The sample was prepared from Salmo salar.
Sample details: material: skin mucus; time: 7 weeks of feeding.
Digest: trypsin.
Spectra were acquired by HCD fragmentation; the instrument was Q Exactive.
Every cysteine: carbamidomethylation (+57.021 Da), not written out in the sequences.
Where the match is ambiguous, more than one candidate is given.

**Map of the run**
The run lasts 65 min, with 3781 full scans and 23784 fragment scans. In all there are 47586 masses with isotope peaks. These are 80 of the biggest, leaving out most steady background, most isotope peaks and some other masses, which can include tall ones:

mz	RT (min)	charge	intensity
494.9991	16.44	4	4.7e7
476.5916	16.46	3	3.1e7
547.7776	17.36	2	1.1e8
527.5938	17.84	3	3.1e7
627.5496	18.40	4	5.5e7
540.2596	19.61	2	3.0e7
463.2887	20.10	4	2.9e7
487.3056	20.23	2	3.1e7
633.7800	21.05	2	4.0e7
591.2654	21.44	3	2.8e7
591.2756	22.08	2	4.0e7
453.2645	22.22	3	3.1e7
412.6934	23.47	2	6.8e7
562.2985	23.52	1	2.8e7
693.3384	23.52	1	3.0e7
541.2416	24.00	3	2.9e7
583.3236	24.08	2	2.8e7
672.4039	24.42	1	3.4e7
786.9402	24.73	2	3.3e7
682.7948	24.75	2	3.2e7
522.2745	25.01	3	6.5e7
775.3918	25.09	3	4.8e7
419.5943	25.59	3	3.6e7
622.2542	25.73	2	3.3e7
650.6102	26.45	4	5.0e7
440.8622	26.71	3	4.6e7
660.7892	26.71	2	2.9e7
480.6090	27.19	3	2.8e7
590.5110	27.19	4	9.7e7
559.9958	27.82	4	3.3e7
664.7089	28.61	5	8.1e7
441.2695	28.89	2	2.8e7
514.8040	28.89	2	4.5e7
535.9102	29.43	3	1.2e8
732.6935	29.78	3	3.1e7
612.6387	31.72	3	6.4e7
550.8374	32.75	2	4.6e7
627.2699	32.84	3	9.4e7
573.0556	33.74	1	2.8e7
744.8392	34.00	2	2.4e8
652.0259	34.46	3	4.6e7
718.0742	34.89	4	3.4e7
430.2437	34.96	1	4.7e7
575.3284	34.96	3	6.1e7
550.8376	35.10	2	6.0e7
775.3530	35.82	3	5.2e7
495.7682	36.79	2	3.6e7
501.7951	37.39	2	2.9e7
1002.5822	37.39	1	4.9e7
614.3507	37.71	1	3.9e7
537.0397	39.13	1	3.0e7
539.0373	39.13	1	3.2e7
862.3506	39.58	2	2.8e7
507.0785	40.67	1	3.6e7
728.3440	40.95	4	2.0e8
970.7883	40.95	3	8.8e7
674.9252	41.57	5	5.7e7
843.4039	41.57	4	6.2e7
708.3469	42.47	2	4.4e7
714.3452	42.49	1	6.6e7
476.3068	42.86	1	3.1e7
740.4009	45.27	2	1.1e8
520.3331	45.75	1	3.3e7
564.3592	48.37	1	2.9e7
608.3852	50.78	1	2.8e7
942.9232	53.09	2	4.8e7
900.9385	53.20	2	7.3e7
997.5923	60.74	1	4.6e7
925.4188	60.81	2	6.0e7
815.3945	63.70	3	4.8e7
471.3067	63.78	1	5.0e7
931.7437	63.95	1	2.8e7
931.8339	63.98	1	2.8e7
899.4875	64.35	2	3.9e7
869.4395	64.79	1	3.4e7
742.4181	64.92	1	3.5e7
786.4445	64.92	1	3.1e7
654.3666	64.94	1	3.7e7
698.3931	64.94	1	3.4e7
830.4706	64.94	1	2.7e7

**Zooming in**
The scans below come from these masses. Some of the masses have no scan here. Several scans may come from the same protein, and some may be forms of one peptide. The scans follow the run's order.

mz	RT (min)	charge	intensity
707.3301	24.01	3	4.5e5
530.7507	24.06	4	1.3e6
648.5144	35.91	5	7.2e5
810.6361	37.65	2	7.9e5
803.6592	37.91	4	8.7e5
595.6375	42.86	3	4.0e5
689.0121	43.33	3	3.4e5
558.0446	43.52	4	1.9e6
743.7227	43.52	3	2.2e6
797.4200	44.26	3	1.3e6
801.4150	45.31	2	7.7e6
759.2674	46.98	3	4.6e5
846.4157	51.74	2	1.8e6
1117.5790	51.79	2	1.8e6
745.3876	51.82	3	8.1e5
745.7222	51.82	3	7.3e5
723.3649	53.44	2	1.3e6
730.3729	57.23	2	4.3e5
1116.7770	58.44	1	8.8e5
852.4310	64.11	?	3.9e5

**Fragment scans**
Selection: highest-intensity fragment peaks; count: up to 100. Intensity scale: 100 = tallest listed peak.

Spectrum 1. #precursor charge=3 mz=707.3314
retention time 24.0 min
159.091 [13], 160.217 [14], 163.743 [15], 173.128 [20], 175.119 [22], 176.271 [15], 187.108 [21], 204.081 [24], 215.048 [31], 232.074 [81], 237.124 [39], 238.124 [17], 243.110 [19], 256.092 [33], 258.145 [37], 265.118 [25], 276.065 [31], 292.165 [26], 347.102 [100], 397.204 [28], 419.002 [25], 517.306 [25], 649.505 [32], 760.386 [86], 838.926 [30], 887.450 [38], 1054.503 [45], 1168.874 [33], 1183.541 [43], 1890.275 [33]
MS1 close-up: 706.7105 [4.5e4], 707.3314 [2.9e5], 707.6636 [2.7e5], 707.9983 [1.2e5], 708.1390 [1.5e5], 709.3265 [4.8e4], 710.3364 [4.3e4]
Leading candidate: ACDVSLYKEMYNEKNQK, probability 0.90
Protein: Cytolysin RTX-A-like (LOC106607311, A0A1S3S5L1)
Ions assigned: y4 = 517.306, y6 = 760.386, y8 = 1054.503, y9 = 1183.541, y14²⁺ = 887.450, b2 = 232.074, b3 = 347.102, y2-NH3 = 258.145, a2 = 204.081, int VS = 187.108, int NQ = 243.110, int CD = 276.065, int YK = 292.165

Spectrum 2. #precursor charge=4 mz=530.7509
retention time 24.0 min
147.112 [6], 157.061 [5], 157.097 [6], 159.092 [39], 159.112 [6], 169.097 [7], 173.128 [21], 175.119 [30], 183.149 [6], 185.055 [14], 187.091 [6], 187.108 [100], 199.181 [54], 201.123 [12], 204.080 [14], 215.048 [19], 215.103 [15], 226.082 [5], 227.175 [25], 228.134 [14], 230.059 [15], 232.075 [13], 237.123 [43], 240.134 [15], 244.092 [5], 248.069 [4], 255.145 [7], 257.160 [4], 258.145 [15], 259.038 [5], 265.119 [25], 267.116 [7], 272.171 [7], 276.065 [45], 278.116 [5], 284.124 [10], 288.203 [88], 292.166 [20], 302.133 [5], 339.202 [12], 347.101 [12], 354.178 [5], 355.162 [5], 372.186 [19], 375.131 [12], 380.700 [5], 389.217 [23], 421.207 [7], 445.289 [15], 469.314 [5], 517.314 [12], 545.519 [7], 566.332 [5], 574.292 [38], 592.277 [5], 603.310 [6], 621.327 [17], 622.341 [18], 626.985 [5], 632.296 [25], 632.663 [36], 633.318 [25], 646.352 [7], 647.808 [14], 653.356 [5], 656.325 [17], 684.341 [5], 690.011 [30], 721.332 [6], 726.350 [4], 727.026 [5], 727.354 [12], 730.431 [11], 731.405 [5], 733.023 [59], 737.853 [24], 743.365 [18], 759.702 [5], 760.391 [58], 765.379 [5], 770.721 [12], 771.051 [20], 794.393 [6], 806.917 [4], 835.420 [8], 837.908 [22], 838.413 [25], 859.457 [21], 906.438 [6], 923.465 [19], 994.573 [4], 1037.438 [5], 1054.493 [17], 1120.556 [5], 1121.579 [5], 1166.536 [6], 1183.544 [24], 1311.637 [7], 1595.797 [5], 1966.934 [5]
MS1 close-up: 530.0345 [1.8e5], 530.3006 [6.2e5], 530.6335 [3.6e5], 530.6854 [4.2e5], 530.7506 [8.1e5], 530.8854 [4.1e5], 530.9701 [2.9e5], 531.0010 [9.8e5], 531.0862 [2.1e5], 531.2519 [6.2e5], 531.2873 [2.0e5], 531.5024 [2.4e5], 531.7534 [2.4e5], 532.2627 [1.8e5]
Same neutral mass as scan 1, in a different charge state and at about the same time. The peaks in common include that scan's b2, b3, y4, y6, y8 and y9.
Leading candidate: ACDVSLYKEMYNEKNQK, probability 0.99
Protein: Cytolysin RTX-A-like (LOC106607311, A0A1S3S5L1)
Ions assigned: y1 = 147.112, y3 = 389.217, y4 = 517.314, y5 = 646.352, y6 = 760.391, y6²⁺ = 380.700, y7 = 923.465, y8 = 1054.493, y9 = 1183.544, y9²⁺ = 592.277, y10 = 1311.637, y10²⁺ = 656.325, y11²⁺ = 737.853, y12²⁺ = 794.393, y13²⁺ = 837.908, b2 = 232.075, b3 = 347.101, y2-H2O = 257.160, y2-NH3 = 258.145, y3-NH3 = 372.186, y6-NH3 = 743.365, y7-NH3 = 906.438, y9-NH3 = 1166.536, y10-NH3²⁺ = 647.808, a2 = 204.080, int DVS-H2O = 284.124, int DVS = 302.133, int CDV = 375.131, int YKE = 421.207, y13²⁺+i = 838.413

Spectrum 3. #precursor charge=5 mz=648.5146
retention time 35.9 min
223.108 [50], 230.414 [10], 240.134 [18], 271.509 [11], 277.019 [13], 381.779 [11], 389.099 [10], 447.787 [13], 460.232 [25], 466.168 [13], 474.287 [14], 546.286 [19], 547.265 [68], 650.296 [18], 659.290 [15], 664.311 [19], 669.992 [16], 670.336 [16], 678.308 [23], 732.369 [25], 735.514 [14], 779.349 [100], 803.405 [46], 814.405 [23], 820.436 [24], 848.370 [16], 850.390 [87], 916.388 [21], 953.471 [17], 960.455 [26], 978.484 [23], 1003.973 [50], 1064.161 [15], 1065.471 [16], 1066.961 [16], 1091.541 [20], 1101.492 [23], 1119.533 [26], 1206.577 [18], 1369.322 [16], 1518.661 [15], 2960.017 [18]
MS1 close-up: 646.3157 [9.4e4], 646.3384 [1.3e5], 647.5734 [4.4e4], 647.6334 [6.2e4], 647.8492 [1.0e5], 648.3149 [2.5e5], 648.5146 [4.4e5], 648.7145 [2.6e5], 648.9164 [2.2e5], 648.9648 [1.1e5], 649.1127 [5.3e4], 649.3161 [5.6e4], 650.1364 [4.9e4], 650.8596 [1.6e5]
Leading candidate: GFIREEANGSGISYEGNHLDIKATMSPMGR as its M+1 isotope, probability 0.85 or other, probability 0.15
Protein: Cytolysin RTX-A-like (LOC106607311, A0A1S3S5L1)
Ions assigned: y4 = 460.232, y5 = 547.265, y6 = 678.308, y7 = 779.349, y8 = 850.390, y9 = 978.484, y10²⁺ = 546.286, y11 = 1206.577, y15²⁺ = 814.405, y17²⁺ = 960.455, y18²⁺ = 1003.973, b4 = 474.287, b6 = 732.369, b7 = 803.405, b11-NH3 = 1101.492, b20-NH3²⁺ = 1065.471

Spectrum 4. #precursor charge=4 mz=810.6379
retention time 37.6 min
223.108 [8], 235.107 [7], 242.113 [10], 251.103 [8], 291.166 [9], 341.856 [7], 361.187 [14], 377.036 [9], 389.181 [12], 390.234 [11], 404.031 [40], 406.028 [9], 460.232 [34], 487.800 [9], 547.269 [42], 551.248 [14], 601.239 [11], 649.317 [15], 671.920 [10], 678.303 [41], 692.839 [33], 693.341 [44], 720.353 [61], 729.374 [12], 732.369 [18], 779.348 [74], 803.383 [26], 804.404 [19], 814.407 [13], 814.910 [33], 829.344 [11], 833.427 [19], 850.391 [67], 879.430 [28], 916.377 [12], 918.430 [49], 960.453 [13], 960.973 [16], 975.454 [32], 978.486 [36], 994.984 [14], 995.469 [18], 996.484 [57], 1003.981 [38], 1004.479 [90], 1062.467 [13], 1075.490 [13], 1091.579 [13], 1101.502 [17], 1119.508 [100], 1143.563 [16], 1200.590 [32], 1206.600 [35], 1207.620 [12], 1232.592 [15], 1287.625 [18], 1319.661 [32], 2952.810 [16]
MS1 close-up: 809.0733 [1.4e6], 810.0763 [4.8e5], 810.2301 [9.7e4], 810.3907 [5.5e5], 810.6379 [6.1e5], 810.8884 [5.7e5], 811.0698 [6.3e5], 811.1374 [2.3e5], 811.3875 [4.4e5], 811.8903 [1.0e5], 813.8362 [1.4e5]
Leading candidate: GFIREEAN[+0.9840]GSGISYEGNHLDIKATMSPMGR as its M+1 isotope, probability 0.90
Protein: Cytolysin RTX-A-like (LOC106607311, A0A1S3S5L1)
Ions assigned: y4 = 460.232, y5 = 547.269, y6 = 678.303, y7 = 779.348, y8 = 850.391, y9 = 978.486, y10 = 1091.579, y11 = 1206.600, y12 = 1319.661, y15²⁺ = 814.407, y17²⁺ = 960.453, y18²⁺ = 1003.981, b6 = 732.369, b8 = 918.430, b9 = 975.454, b10 = 1062.467, b11 = 1119.508, b12 = 1232.592, y13-NH3²⁺ = 720.353, y18-H2O²⁺ = 994.984, y18-NH3²⁺ = 995.469, b11-H2O = 1101.502, b11-H2O²⁺ = 551.248, int SY-CO = 223.108, int SY = 251.103, y15²⁺+i = 814.910, y18²⁺+i = 1004.479

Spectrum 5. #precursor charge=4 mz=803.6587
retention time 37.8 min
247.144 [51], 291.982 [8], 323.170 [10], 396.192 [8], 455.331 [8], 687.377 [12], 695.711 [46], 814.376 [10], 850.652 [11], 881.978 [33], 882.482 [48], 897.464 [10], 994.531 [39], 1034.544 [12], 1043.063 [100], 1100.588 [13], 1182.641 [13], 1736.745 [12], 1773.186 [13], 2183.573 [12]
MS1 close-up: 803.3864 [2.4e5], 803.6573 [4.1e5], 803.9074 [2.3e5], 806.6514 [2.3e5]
Leading candidate: VFLESGDTYNPPQPTVRPLKTEVCTFSK as its M+1 isotope, probability 0.55 or VFLESGDTYN[+0.9840]PPQPTVRPLKTEVCTFSK, probability 0.05 or other, probability 0.40
Protein: a variant or close relative of Cytolysin RTX-A-like (LOC106607311, A0A1S3S5L1), if the peptide is right
Ions assigned (first sequence): y15²⁺ = 881.978, y17²⁺ = 994.531, y18²⁺ = 1043.063, y18³⁺ = 695.711, b2 = 247.144, y18-NH3²⁺ = 1034.544, int PPQ = 323.170, y15²⁺+i = 882.482

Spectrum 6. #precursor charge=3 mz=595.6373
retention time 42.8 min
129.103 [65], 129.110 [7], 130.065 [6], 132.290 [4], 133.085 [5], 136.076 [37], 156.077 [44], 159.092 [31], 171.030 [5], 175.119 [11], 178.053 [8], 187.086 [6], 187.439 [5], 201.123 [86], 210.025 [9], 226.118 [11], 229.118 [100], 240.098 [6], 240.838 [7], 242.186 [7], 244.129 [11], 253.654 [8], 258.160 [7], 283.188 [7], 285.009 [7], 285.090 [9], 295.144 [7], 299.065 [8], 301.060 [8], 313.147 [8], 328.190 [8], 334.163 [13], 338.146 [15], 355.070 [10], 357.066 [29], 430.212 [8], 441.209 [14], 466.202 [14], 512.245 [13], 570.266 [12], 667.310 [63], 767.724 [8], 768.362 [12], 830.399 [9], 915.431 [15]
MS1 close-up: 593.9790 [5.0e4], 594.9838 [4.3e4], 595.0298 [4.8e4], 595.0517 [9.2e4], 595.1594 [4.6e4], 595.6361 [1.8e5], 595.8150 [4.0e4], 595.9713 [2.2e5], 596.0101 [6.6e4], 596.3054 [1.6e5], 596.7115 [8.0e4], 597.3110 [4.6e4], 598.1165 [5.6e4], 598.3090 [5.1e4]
Leading candidate: VEVWDKLFTPSQQAH, probability 0.99
Protein: Cytolysin RTX-A-like (LOC106607311, A0A1S3S5L1)
Ions assigned: y1 = 156.077, y5 = 570.266, y6 = 667.310, y6²⁺ = 334.163, y7 = 768.362, y8 = 915.431, b2 = 229.118, b3 = 328.190, y3-NH3 = 338.146, y4-NH3 = 466.202, a2 = 201.123, int KL = 242.186, int DK = 244.129, int PSQQ = 441.209, int PSQQA = 512.245, immonium W = 159.092

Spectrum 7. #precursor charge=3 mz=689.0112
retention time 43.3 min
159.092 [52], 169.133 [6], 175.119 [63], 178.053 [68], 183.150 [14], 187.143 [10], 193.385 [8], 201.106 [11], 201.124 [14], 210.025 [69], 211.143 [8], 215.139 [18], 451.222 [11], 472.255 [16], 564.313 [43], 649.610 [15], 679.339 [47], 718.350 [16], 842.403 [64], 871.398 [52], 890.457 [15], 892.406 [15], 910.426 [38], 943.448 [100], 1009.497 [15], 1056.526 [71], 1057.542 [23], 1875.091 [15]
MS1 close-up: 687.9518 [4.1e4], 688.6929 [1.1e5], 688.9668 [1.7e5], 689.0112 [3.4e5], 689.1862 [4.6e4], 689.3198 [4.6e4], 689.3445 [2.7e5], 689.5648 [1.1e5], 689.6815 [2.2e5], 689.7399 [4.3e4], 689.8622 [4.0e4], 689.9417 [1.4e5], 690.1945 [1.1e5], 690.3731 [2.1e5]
Leading candidate: SSAKATGSYGVLTYDLFER, probability 0.90
Protein: Cytolysin RTX-A-like (LOC106607311, A0A1S3S5L1)
Ions assigned: y1 = 175.119, y4 = 564.313, y5 = 679.339, y6 = 842.403, y7 = 943.448, y8 = 1056.526, b10 = 910.426, b11 = 1009.497, b10-H2O = 892.406, int LT-CO = 187.143, int LT = 215.139

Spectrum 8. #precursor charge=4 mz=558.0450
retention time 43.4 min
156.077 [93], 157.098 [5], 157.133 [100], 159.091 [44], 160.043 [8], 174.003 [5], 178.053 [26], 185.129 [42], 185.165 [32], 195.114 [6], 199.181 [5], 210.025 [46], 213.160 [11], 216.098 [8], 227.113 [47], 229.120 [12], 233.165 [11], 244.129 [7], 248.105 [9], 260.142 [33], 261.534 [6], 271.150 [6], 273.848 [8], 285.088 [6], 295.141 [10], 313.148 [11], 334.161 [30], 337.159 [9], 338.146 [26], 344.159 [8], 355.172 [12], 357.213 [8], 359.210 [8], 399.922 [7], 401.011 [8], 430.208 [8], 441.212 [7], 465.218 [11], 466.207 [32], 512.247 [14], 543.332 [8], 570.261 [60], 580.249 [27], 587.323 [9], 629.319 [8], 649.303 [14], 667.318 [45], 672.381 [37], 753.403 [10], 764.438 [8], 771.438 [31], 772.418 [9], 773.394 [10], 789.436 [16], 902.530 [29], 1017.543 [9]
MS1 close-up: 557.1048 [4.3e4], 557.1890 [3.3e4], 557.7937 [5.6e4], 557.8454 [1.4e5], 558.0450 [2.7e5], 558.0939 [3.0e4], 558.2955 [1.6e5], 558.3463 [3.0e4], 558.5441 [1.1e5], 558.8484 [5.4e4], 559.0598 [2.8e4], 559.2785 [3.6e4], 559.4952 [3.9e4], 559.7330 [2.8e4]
Leading candidate: AIMKVEVWDKLFTPSQQAH as its M+1 isotope, probability 0.99
Protein: Cytolysin RTX-A-like (LOC106607311, A0A1S3S5L1)
Ions assigned: y1 = 156.077, y2 = 227.113, y3 = 355.172, y5 = 570.261, y6 = 667.318, y6²⁺ = 334.161, b2 = 185.129, b5 = 543.332, b6 = 672.381, b7 = 771.438, y3-H2O = 337.159, y3-NH3 = 338.146, y4-H2O = 465.218, y4-NH3 = 466.207, y6-H2O = 649.303, b13-H2O²⁺ = 772.418, a2 = 157.133, int SQ = 216.098, int VE = 229.120, int DK = 244.129, int MK = 260.142, int PSQ-H2O = 295.141, int PSQ = 313.148, int SQQ = 344.159, int KVE = 357.213, int MKV = 359.210, int WDK = 430.208, int PSQQ = 441.212, int PSQQA = 512.247, immonium W = 159.091

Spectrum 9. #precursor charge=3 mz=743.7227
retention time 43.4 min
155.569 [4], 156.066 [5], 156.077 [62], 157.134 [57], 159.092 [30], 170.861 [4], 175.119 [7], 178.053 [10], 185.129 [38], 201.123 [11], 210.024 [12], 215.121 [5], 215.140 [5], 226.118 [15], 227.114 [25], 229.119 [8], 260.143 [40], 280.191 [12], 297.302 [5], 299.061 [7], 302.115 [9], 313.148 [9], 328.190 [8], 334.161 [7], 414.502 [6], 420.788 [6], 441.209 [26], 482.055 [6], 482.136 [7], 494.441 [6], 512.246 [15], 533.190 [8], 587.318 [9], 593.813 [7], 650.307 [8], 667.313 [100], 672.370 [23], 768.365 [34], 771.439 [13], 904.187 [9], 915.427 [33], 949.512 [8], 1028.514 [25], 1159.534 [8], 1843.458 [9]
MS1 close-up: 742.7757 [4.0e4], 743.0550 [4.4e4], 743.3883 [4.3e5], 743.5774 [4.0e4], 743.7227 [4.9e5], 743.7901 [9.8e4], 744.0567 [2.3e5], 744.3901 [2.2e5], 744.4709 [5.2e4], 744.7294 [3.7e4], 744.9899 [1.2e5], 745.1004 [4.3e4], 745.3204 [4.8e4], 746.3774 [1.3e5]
Leading candidate: AIMKVEVWDKLFTPSQQAH as its M+1 isotope, probability 0.99
Protein: Cytolysin RTX-A-like (LOC106607311, A0A1S3S5L1)
Ions assigned: y1 = 156.077, y2 = 227.114, y6 = 667.313, y6²⁺ = 334.161, y7 = 768.365, y8 = 915.427, y9 = 1028.514, b2 = 185.129, b6 = 672.370, b7 = 771.439, a2 = 157.134, int VE-CO = 201.123, int VE = 229.119, int MK = 260.143, int WD = 302.115, int PSQ = 313.148, int PSQQ = 441.209, int PSQQA = 512.246, immonium W = 159.092

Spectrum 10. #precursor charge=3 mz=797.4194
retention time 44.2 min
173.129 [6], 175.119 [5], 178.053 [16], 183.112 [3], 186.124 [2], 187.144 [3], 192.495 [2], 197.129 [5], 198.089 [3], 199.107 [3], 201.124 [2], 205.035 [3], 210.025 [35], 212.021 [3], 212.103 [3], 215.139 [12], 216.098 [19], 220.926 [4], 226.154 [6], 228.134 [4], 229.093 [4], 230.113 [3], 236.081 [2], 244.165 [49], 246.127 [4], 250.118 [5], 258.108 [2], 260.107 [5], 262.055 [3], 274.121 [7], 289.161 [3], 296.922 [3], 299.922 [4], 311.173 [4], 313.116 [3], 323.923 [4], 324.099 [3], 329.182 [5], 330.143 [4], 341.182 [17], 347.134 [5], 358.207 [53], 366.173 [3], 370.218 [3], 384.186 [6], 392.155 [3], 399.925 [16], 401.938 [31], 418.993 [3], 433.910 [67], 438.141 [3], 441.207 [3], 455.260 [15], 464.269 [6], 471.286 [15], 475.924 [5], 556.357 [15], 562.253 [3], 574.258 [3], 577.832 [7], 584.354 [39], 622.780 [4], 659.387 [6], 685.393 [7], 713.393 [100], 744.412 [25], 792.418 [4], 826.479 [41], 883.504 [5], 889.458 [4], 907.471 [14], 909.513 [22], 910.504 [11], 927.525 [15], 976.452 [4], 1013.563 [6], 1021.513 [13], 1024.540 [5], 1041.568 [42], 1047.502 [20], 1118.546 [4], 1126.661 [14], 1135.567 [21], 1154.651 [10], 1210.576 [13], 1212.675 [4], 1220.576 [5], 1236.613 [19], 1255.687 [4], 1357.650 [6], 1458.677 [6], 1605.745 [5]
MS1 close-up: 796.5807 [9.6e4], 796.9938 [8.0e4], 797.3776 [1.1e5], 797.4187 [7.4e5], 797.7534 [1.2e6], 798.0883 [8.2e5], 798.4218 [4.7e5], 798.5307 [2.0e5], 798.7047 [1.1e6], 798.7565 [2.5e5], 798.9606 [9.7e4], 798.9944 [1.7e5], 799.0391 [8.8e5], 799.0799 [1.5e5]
Leading candidate: RNVTIEITNLTNNYCLINPK, probability 0.99
Protein: Cytolysin RTX-A-like (LOC106607311, A0A1S3S5L1)
Ions assigned: y2 = 244.165, y3 = 358.207, y4 = 471.286, y6 = 744.412, y7 = 907.471, y8 = 1021.513, y9 = 1135.567, y10 = 1236.613, b3 = 370.218, b5 = 584.354, b6 = 713.393, b7 = 826.479, b8 = 927.525, b8²⁺ = 464.269, b9 = 1041.568, b10 = 1154.651, b10²⁺ = 577.832, b11 = 1255.687, y2-H2O = 226.154, y3-NH3 = 341.182, y9-NH3 = 1118.546, b8-H2O = 909.513, b8-NH3 = 910.504, b8-H2O²⁺ = 455.260, b9-NH3 = 1024.540, a5 = 556.357, a10 = 1126.661, int VT-CO = 173.129, int VT-H2O = 183.112, int TI-CO = 187.144, int TI-H2O = 197.129, int TN-H2O = 198.089, int VT = 201.124, int NP = 212.103, int TI = 215.139, int TN = 216.098, int NL = 228.134, int NN = 229.093, int CL-CO = 246.127, int CL = 274.121, int ITN-H2O = 311.173, int YC = 324.099, int ITN = 329.182, int TNN = 330.143, int NNY = 392.155, int NYC = 438.141

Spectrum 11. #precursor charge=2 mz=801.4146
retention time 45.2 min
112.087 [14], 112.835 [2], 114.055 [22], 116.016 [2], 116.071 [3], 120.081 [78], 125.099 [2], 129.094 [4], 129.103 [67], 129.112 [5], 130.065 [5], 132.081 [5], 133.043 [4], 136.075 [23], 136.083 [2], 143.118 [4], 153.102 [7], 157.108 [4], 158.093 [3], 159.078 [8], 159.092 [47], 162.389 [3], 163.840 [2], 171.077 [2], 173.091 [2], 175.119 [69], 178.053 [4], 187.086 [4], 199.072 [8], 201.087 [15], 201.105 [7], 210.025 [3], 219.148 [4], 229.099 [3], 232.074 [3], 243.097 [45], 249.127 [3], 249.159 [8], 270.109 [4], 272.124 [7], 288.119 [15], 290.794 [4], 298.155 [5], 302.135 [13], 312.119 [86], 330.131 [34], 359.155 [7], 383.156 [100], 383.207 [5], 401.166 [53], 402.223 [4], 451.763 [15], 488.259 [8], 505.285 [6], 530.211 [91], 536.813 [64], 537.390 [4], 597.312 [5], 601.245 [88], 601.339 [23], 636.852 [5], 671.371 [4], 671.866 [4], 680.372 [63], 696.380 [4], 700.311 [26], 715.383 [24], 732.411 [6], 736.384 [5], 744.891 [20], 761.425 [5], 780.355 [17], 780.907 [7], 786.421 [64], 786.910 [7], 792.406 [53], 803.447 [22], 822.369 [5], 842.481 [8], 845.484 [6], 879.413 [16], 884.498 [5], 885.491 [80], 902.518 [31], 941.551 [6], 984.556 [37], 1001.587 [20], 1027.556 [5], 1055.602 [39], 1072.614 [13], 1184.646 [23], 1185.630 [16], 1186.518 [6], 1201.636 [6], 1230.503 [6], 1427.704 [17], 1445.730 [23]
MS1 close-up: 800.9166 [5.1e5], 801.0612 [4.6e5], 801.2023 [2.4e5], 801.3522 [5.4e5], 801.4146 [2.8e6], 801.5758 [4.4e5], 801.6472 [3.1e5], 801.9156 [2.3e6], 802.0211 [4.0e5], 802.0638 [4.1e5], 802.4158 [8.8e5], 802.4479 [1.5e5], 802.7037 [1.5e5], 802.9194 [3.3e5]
Leading candidate: [+42.0106]-AESAEAVVANLSSRR, probability 0.99
Protein: Cytolysin RTX-A-like (LOC106607311, A0A1S3S5L1)
Ions assigned: y1 = 175.119, y4 = 505.285, y6 = 732.411, y7 = 803.447, y7²⁺ = 402.223, y8 = 902.518, y8²⁺ = 451.763, y9 = 1001.587, y10 = 1072.614, y10²⁺ = 536.813, y11²⁺ = 601.339, y12²⁺ = 636.852, y13²⁺ = 680.372, y14²⁺ = 744.891, b1 = 114.055, b2 = 243.097, b3 = 330.131, b4 = 401.166, b5 = 530.211, b6 = 601.245, b7 = 700.311, b14 = 1427.704, y1-H2O = 157.108, y1-NH3 = 158.093, y4-NH3 = 488.259, y6-NH3 = 715.383, y7-NH3 = 786.421, y8-H2O = 884.498, y8-NH3 = 885.491, y9-NH3 = 984.556, y10-NH3 = 1055.602, y11-NH3 = 1184.646, y13-H2O²⁺ = 671.371, y13-NH3²⁺ = 671.866, y14-NH3²⁺ = 736.384, b3-H2O = 312.119, b4-H2O = 383.156, a3 = 302.135, p-H2O²⁺ = 792.406, int SA = 159.078, int AE-CO = 173.091, int AE = 201.087, int ESA-H2O = 270.109, int AEA = 272.124, int ESA = 288.119, int SAEA = 359.155, immonium R-NH3 = 112.087, immonium R = 129.112

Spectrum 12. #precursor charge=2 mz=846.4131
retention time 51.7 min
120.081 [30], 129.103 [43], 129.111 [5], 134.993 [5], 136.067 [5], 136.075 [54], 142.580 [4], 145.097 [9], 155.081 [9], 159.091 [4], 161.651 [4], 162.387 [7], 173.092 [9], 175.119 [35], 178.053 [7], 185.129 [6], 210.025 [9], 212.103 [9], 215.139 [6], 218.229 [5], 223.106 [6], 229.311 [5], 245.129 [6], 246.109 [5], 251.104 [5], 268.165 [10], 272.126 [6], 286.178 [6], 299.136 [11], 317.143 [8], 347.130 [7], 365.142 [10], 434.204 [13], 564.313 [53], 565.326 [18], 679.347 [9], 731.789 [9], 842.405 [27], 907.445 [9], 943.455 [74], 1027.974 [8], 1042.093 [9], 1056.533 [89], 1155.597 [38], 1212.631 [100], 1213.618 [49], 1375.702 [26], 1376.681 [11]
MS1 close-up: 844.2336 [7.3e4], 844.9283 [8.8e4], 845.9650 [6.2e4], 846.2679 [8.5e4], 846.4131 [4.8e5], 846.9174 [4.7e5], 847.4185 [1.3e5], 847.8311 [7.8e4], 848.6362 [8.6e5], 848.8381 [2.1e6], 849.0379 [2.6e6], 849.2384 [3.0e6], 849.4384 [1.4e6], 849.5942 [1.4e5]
Relative to scan 7, this peptide measures about 373.20 Da lighter. Recurring here: scan 7's y1, y4, y5, y6, y7 and y8.
Leading candidate: ATGSYGVLTYDLFER, probability 0.99
Protein: Cytolysin RTX-A-like (LOC106607311, A0A1S3S5L1)
Ions assigned: y1 = 175.119, y4 = 564.313, y5 = 679.347, y6 = 842.405, y7 = 943.455, y8 = 1056.533, y9 = 1155.597, y10 = 1212.631, y11 = 1375.702, b2 = 173.092, b4 = 317.143, y3-NH3 = 434.204, b2-H2O = 155.081, b3-H2O = 212.103, b4-H2O = 299.136, a2 = 145.097, int LT = 215.139, int SY-CO = 223.106, int TGS = 246.109, int SY = 251.104, immonium F = 120.081, immonium Y = 136.075

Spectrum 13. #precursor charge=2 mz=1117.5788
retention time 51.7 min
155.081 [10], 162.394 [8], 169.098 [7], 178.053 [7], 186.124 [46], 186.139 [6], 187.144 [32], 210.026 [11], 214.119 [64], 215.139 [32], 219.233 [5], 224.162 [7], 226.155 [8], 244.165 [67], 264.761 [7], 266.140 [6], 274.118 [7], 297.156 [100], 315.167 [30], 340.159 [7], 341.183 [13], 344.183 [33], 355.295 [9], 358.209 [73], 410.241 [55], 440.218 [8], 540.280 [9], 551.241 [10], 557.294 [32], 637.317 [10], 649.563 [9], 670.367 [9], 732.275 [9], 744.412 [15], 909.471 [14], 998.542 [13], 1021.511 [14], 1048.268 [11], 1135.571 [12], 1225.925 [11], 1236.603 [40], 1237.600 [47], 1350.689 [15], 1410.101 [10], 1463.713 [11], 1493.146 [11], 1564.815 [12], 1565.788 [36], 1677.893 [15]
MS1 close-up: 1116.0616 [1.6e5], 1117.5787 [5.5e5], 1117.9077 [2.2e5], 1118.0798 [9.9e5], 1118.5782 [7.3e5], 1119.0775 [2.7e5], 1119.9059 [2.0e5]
Against scan 10, this peptide measures about 156.09 Da lighter. Recurring here: scan 10's y2, y3, y6, y8, y9 and y10. Moved by the same mass: that scan's b3 to 214.119 (b2 here), b6 to 557.294 (b5 here), b10 to 998.542 (b9 here).
Leading candidate: NVTIEITNLTNNYCLINPK, probability 0.99
Protein: Cytolysin RTX-A-like (LOC106607311, A0A1S3S5L1)
Ions assigned: y2 = 244.165, y3 = 358.209, y6 = 744.412, y8 = 1021.511, y9 = 1135.571, y10 = 1236.603, y12 = 1463.713, y14 = 1677.893, b2 = 214.119, b3 = 315.167, b5 = 557.294, b6 = 670.367, b9 = 998.542, y2-H2O = 226.155, y3-NH3 = 341.183, b3-H2O = 297.156, b4-H2O = 410.241, a2 = 186.124, int TI-CO = 187.144, int TI = 215.139, int TIE = 344.183, y10+i = 1237.600

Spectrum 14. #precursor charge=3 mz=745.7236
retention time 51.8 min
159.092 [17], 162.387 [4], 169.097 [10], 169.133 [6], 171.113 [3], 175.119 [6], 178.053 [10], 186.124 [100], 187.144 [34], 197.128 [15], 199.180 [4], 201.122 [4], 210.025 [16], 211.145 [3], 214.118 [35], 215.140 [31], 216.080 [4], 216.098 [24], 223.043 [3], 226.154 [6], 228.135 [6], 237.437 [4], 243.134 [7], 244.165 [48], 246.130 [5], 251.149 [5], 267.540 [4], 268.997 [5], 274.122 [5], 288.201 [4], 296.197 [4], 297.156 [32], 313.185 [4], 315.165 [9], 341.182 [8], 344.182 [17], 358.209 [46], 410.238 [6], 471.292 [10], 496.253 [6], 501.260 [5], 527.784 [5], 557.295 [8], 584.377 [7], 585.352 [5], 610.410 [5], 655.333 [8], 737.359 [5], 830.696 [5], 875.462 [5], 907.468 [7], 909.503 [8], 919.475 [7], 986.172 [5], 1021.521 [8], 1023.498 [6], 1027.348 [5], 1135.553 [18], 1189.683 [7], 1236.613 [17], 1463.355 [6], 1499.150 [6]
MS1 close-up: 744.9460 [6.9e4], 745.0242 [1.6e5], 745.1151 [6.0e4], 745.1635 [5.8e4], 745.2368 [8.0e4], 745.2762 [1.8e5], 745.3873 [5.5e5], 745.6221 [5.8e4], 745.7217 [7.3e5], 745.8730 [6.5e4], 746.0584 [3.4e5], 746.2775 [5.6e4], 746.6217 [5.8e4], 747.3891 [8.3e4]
Leading candidate: NVTIEITNLTNNYCLINPK as its M+1 isotope, probability 0.98
Protein: Cytolysin RTX-A-like (LOC106607311, A0A1S3S5L1)
Ions assigned: y2 = 244.165, y3 = 358.209, y4 = 471.292, y5 = 584.377, y7 = 907.468, y8 = 1021.521, y9 = 1135.553, y10 = 1236.613, b2 = 214.118, b3 = 315.165, b5 = 557.295, y2-H2O = 226.154, y3-NH3 = 341.182, b3-H2O = 297.156, b4-H2O = 410.238, a2 = 186.124, int TI-CO = 187.144, int TI-H2O = 197.128, int VT = 201.122, int TI = 215.140, int TN = 216.098, int NL = 228.135, int IE = 243.134, int CL = 274.122, int TIE = 344.182

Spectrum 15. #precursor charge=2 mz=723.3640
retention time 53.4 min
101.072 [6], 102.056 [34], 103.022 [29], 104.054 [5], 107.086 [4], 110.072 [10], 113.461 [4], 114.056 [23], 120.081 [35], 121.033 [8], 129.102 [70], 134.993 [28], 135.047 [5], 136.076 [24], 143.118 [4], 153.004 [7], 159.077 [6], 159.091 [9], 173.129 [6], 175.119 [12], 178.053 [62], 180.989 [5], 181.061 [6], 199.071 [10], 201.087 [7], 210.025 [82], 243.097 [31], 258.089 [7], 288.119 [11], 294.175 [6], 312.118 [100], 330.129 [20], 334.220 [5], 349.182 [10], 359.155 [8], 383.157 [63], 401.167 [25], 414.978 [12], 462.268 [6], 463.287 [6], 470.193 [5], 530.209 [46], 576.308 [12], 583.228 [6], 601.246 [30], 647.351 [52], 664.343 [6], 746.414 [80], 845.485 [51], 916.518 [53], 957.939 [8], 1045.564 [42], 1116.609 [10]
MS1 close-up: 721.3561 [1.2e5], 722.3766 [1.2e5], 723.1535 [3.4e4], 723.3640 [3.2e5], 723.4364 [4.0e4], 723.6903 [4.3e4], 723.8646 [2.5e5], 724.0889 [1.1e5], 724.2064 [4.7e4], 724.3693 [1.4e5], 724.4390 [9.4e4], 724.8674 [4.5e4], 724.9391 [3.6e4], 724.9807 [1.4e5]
Against scan 11, this peptide measures about 156.10 Da lighter. The peaks in common include that scan's b1, b2, b3, b4, b5, b6 and y1. Moved by the same mass: scan 11's y4 to 349.182 (y3 here), y6 to 576.308 (y5 here), y7 to 647.351 (y6 here), y8 to 746.414 (y7 here), y9 to 845.485 (y8 here).
Leading candidate: [+42.0106]-AESAEAVVANLSSR, probability 0.99
Protein: Cytolysin RTX-A-like (LOC106607311, A0A1S3S5L1)
Ions assigned: y1 = 175.119, y3 = 349.182, y4 = 462.268, y5 = 576.308, y6 = 647.351, y7 = 746.414, y8 = 845.485, y9 = 916.518, y10 = 1045.564, y11 = 1116.609, b1 = 114.056, b2 = 243.097, b3 = 330.129, b4 = 401.167, b5 = 530.209, b6 = 601.246, b3-H2O = 312.118, b4-H2O = 383.157, b6-H2O = 583.228, int SA = 159.077, int AE = 201.087, int ESA = 288.119, int SAEA = 359.155, immonium E = 102.056

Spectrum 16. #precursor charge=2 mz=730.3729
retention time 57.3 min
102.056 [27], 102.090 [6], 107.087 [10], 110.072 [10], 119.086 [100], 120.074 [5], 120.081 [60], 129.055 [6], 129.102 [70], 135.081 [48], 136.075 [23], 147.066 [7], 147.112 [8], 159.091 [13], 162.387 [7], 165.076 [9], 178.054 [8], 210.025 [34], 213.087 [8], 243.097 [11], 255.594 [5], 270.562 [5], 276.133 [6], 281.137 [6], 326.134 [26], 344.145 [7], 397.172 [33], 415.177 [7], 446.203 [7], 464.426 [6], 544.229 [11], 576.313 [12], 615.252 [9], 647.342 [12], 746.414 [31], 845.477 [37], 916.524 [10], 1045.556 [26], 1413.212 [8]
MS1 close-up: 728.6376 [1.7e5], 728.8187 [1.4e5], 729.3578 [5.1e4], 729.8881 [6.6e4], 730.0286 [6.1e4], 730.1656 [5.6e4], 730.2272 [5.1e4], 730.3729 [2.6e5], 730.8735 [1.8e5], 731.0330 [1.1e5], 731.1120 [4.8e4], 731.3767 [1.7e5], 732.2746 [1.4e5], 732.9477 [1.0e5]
Leading candidate: [+42.0106]-AETAEAVVANLSSR, probability 0.99
Protein: a variant or close relative of Cytolysin RTX-A-like (LOC106607311, A0A1S3S5L1)
Ions assigned: y5 = 576.313, y6 = 647.342, y7 = 746.414, y8 = 845.477, y9 = 916.524, y10 = 1045.556, b2 = 243.097, b3 = 344.145, b4 = 415.177, b5 = 544.229, b6 = 615.252, b3-H2O = 326.134, b4-H2O = 397.172, immonium E = 102.056

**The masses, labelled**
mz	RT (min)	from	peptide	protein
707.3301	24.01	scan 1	ACDVSLYKEMYNEKNQK	Cytolysin RTX-A-like (A0A1S3S5L1)
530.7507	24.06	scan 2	ACDVSLYKEMYNEKNQK	Cytolysin RTX-A-like (A0A1S3S5L1)
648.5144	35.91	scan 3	GFIREEANGSGISYEGNHLDIKATMSPMGR as its M+1 isotope	Cytolysin RTX-A-like (A0A1S3S5L1)
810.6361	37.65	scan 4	GFIREEAN[+0.9840]GSGISYEGNHLDIKATMSPMGR as its M+1 isotope	Cytolysin RTX-A-like (A0A1S3S5L1)
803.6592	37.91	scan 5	VFLESGDTYNPPQPTVRPLKTEVCTFSK as its M+1 isotope (uncertain)	a variant or close relative of Cytolysin RTX-A-like (A0A1S3S5L1), if the peptide is right
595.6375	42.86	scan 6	VEVWDKLFTPSQQAH	Cytolysin RTX-A-like (A0A1S3S5L1)
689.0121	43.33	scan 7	SSAKATGSYGVLTYDLFER	Cytolysin RTX-A-like (A0A1S3S5L1)
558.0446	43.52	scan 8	AIMKVEVWDKLFTPSQQAH as its M+1 isotope	Cytolysin RTX-A-like (A0A1S3S5L1)
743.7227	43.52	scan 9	AIMKVEVWDKLFTPSQQAH as its M+1 isotope	Cytolysin RTX-A-like (A0A1S3S5L1)
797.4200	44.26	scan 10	RNVTIEITNLTNNYCLINPK	Cytolysin RTX-A-like (A0A1S3S5L1)
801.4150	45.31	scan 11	[+42.0106]-AESAEAVVANLSSRR	Cytolysin RTX-A-like (A0A1S3S5L1)
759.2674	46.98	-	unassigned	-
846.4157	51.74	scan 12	ATGSYGVLTYDLFER	Cytolysin RTX-A-like (A0A1S3S5L1)
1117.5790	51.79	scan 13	NVTIEITNLTNNYCLINPK	Cytolysin RTX-A-like (A0A1S3S5L1)
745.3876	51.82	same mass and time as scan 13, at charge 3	NVTIEITNLTNNYCLINPK	Cytolysin RTX-A-like (A0A1S3S5L1)
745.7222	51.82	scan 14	NVTIEITNLTNNYCLINPK as its M+1 isotope	Cytolysin RTX-A-like (A0A1S3S5L1)
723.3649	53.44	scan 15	[+42.0106]-AESAEAVVANLSSR	Cytolysin RTX-A-like (A0A1S3S5L1)
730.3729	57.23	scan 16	[+42.0106]-AETAEAVVANLSSR	a variant or close relative of Cytolysin RTX-A-like (A0A1S3S5L1)
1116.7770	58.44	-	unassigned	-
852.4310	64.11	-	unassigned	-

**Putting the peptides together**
- Scans 1, 2, 3, 4, 6, 7, 8, 9, 10, 11, 12, 13, 14, 15 and 16: 11 peptides of Cytolysin RTX-A-like (LOC106607311, A0A1S3S5L1) or of its close relatives. Scan 5 may belong here too.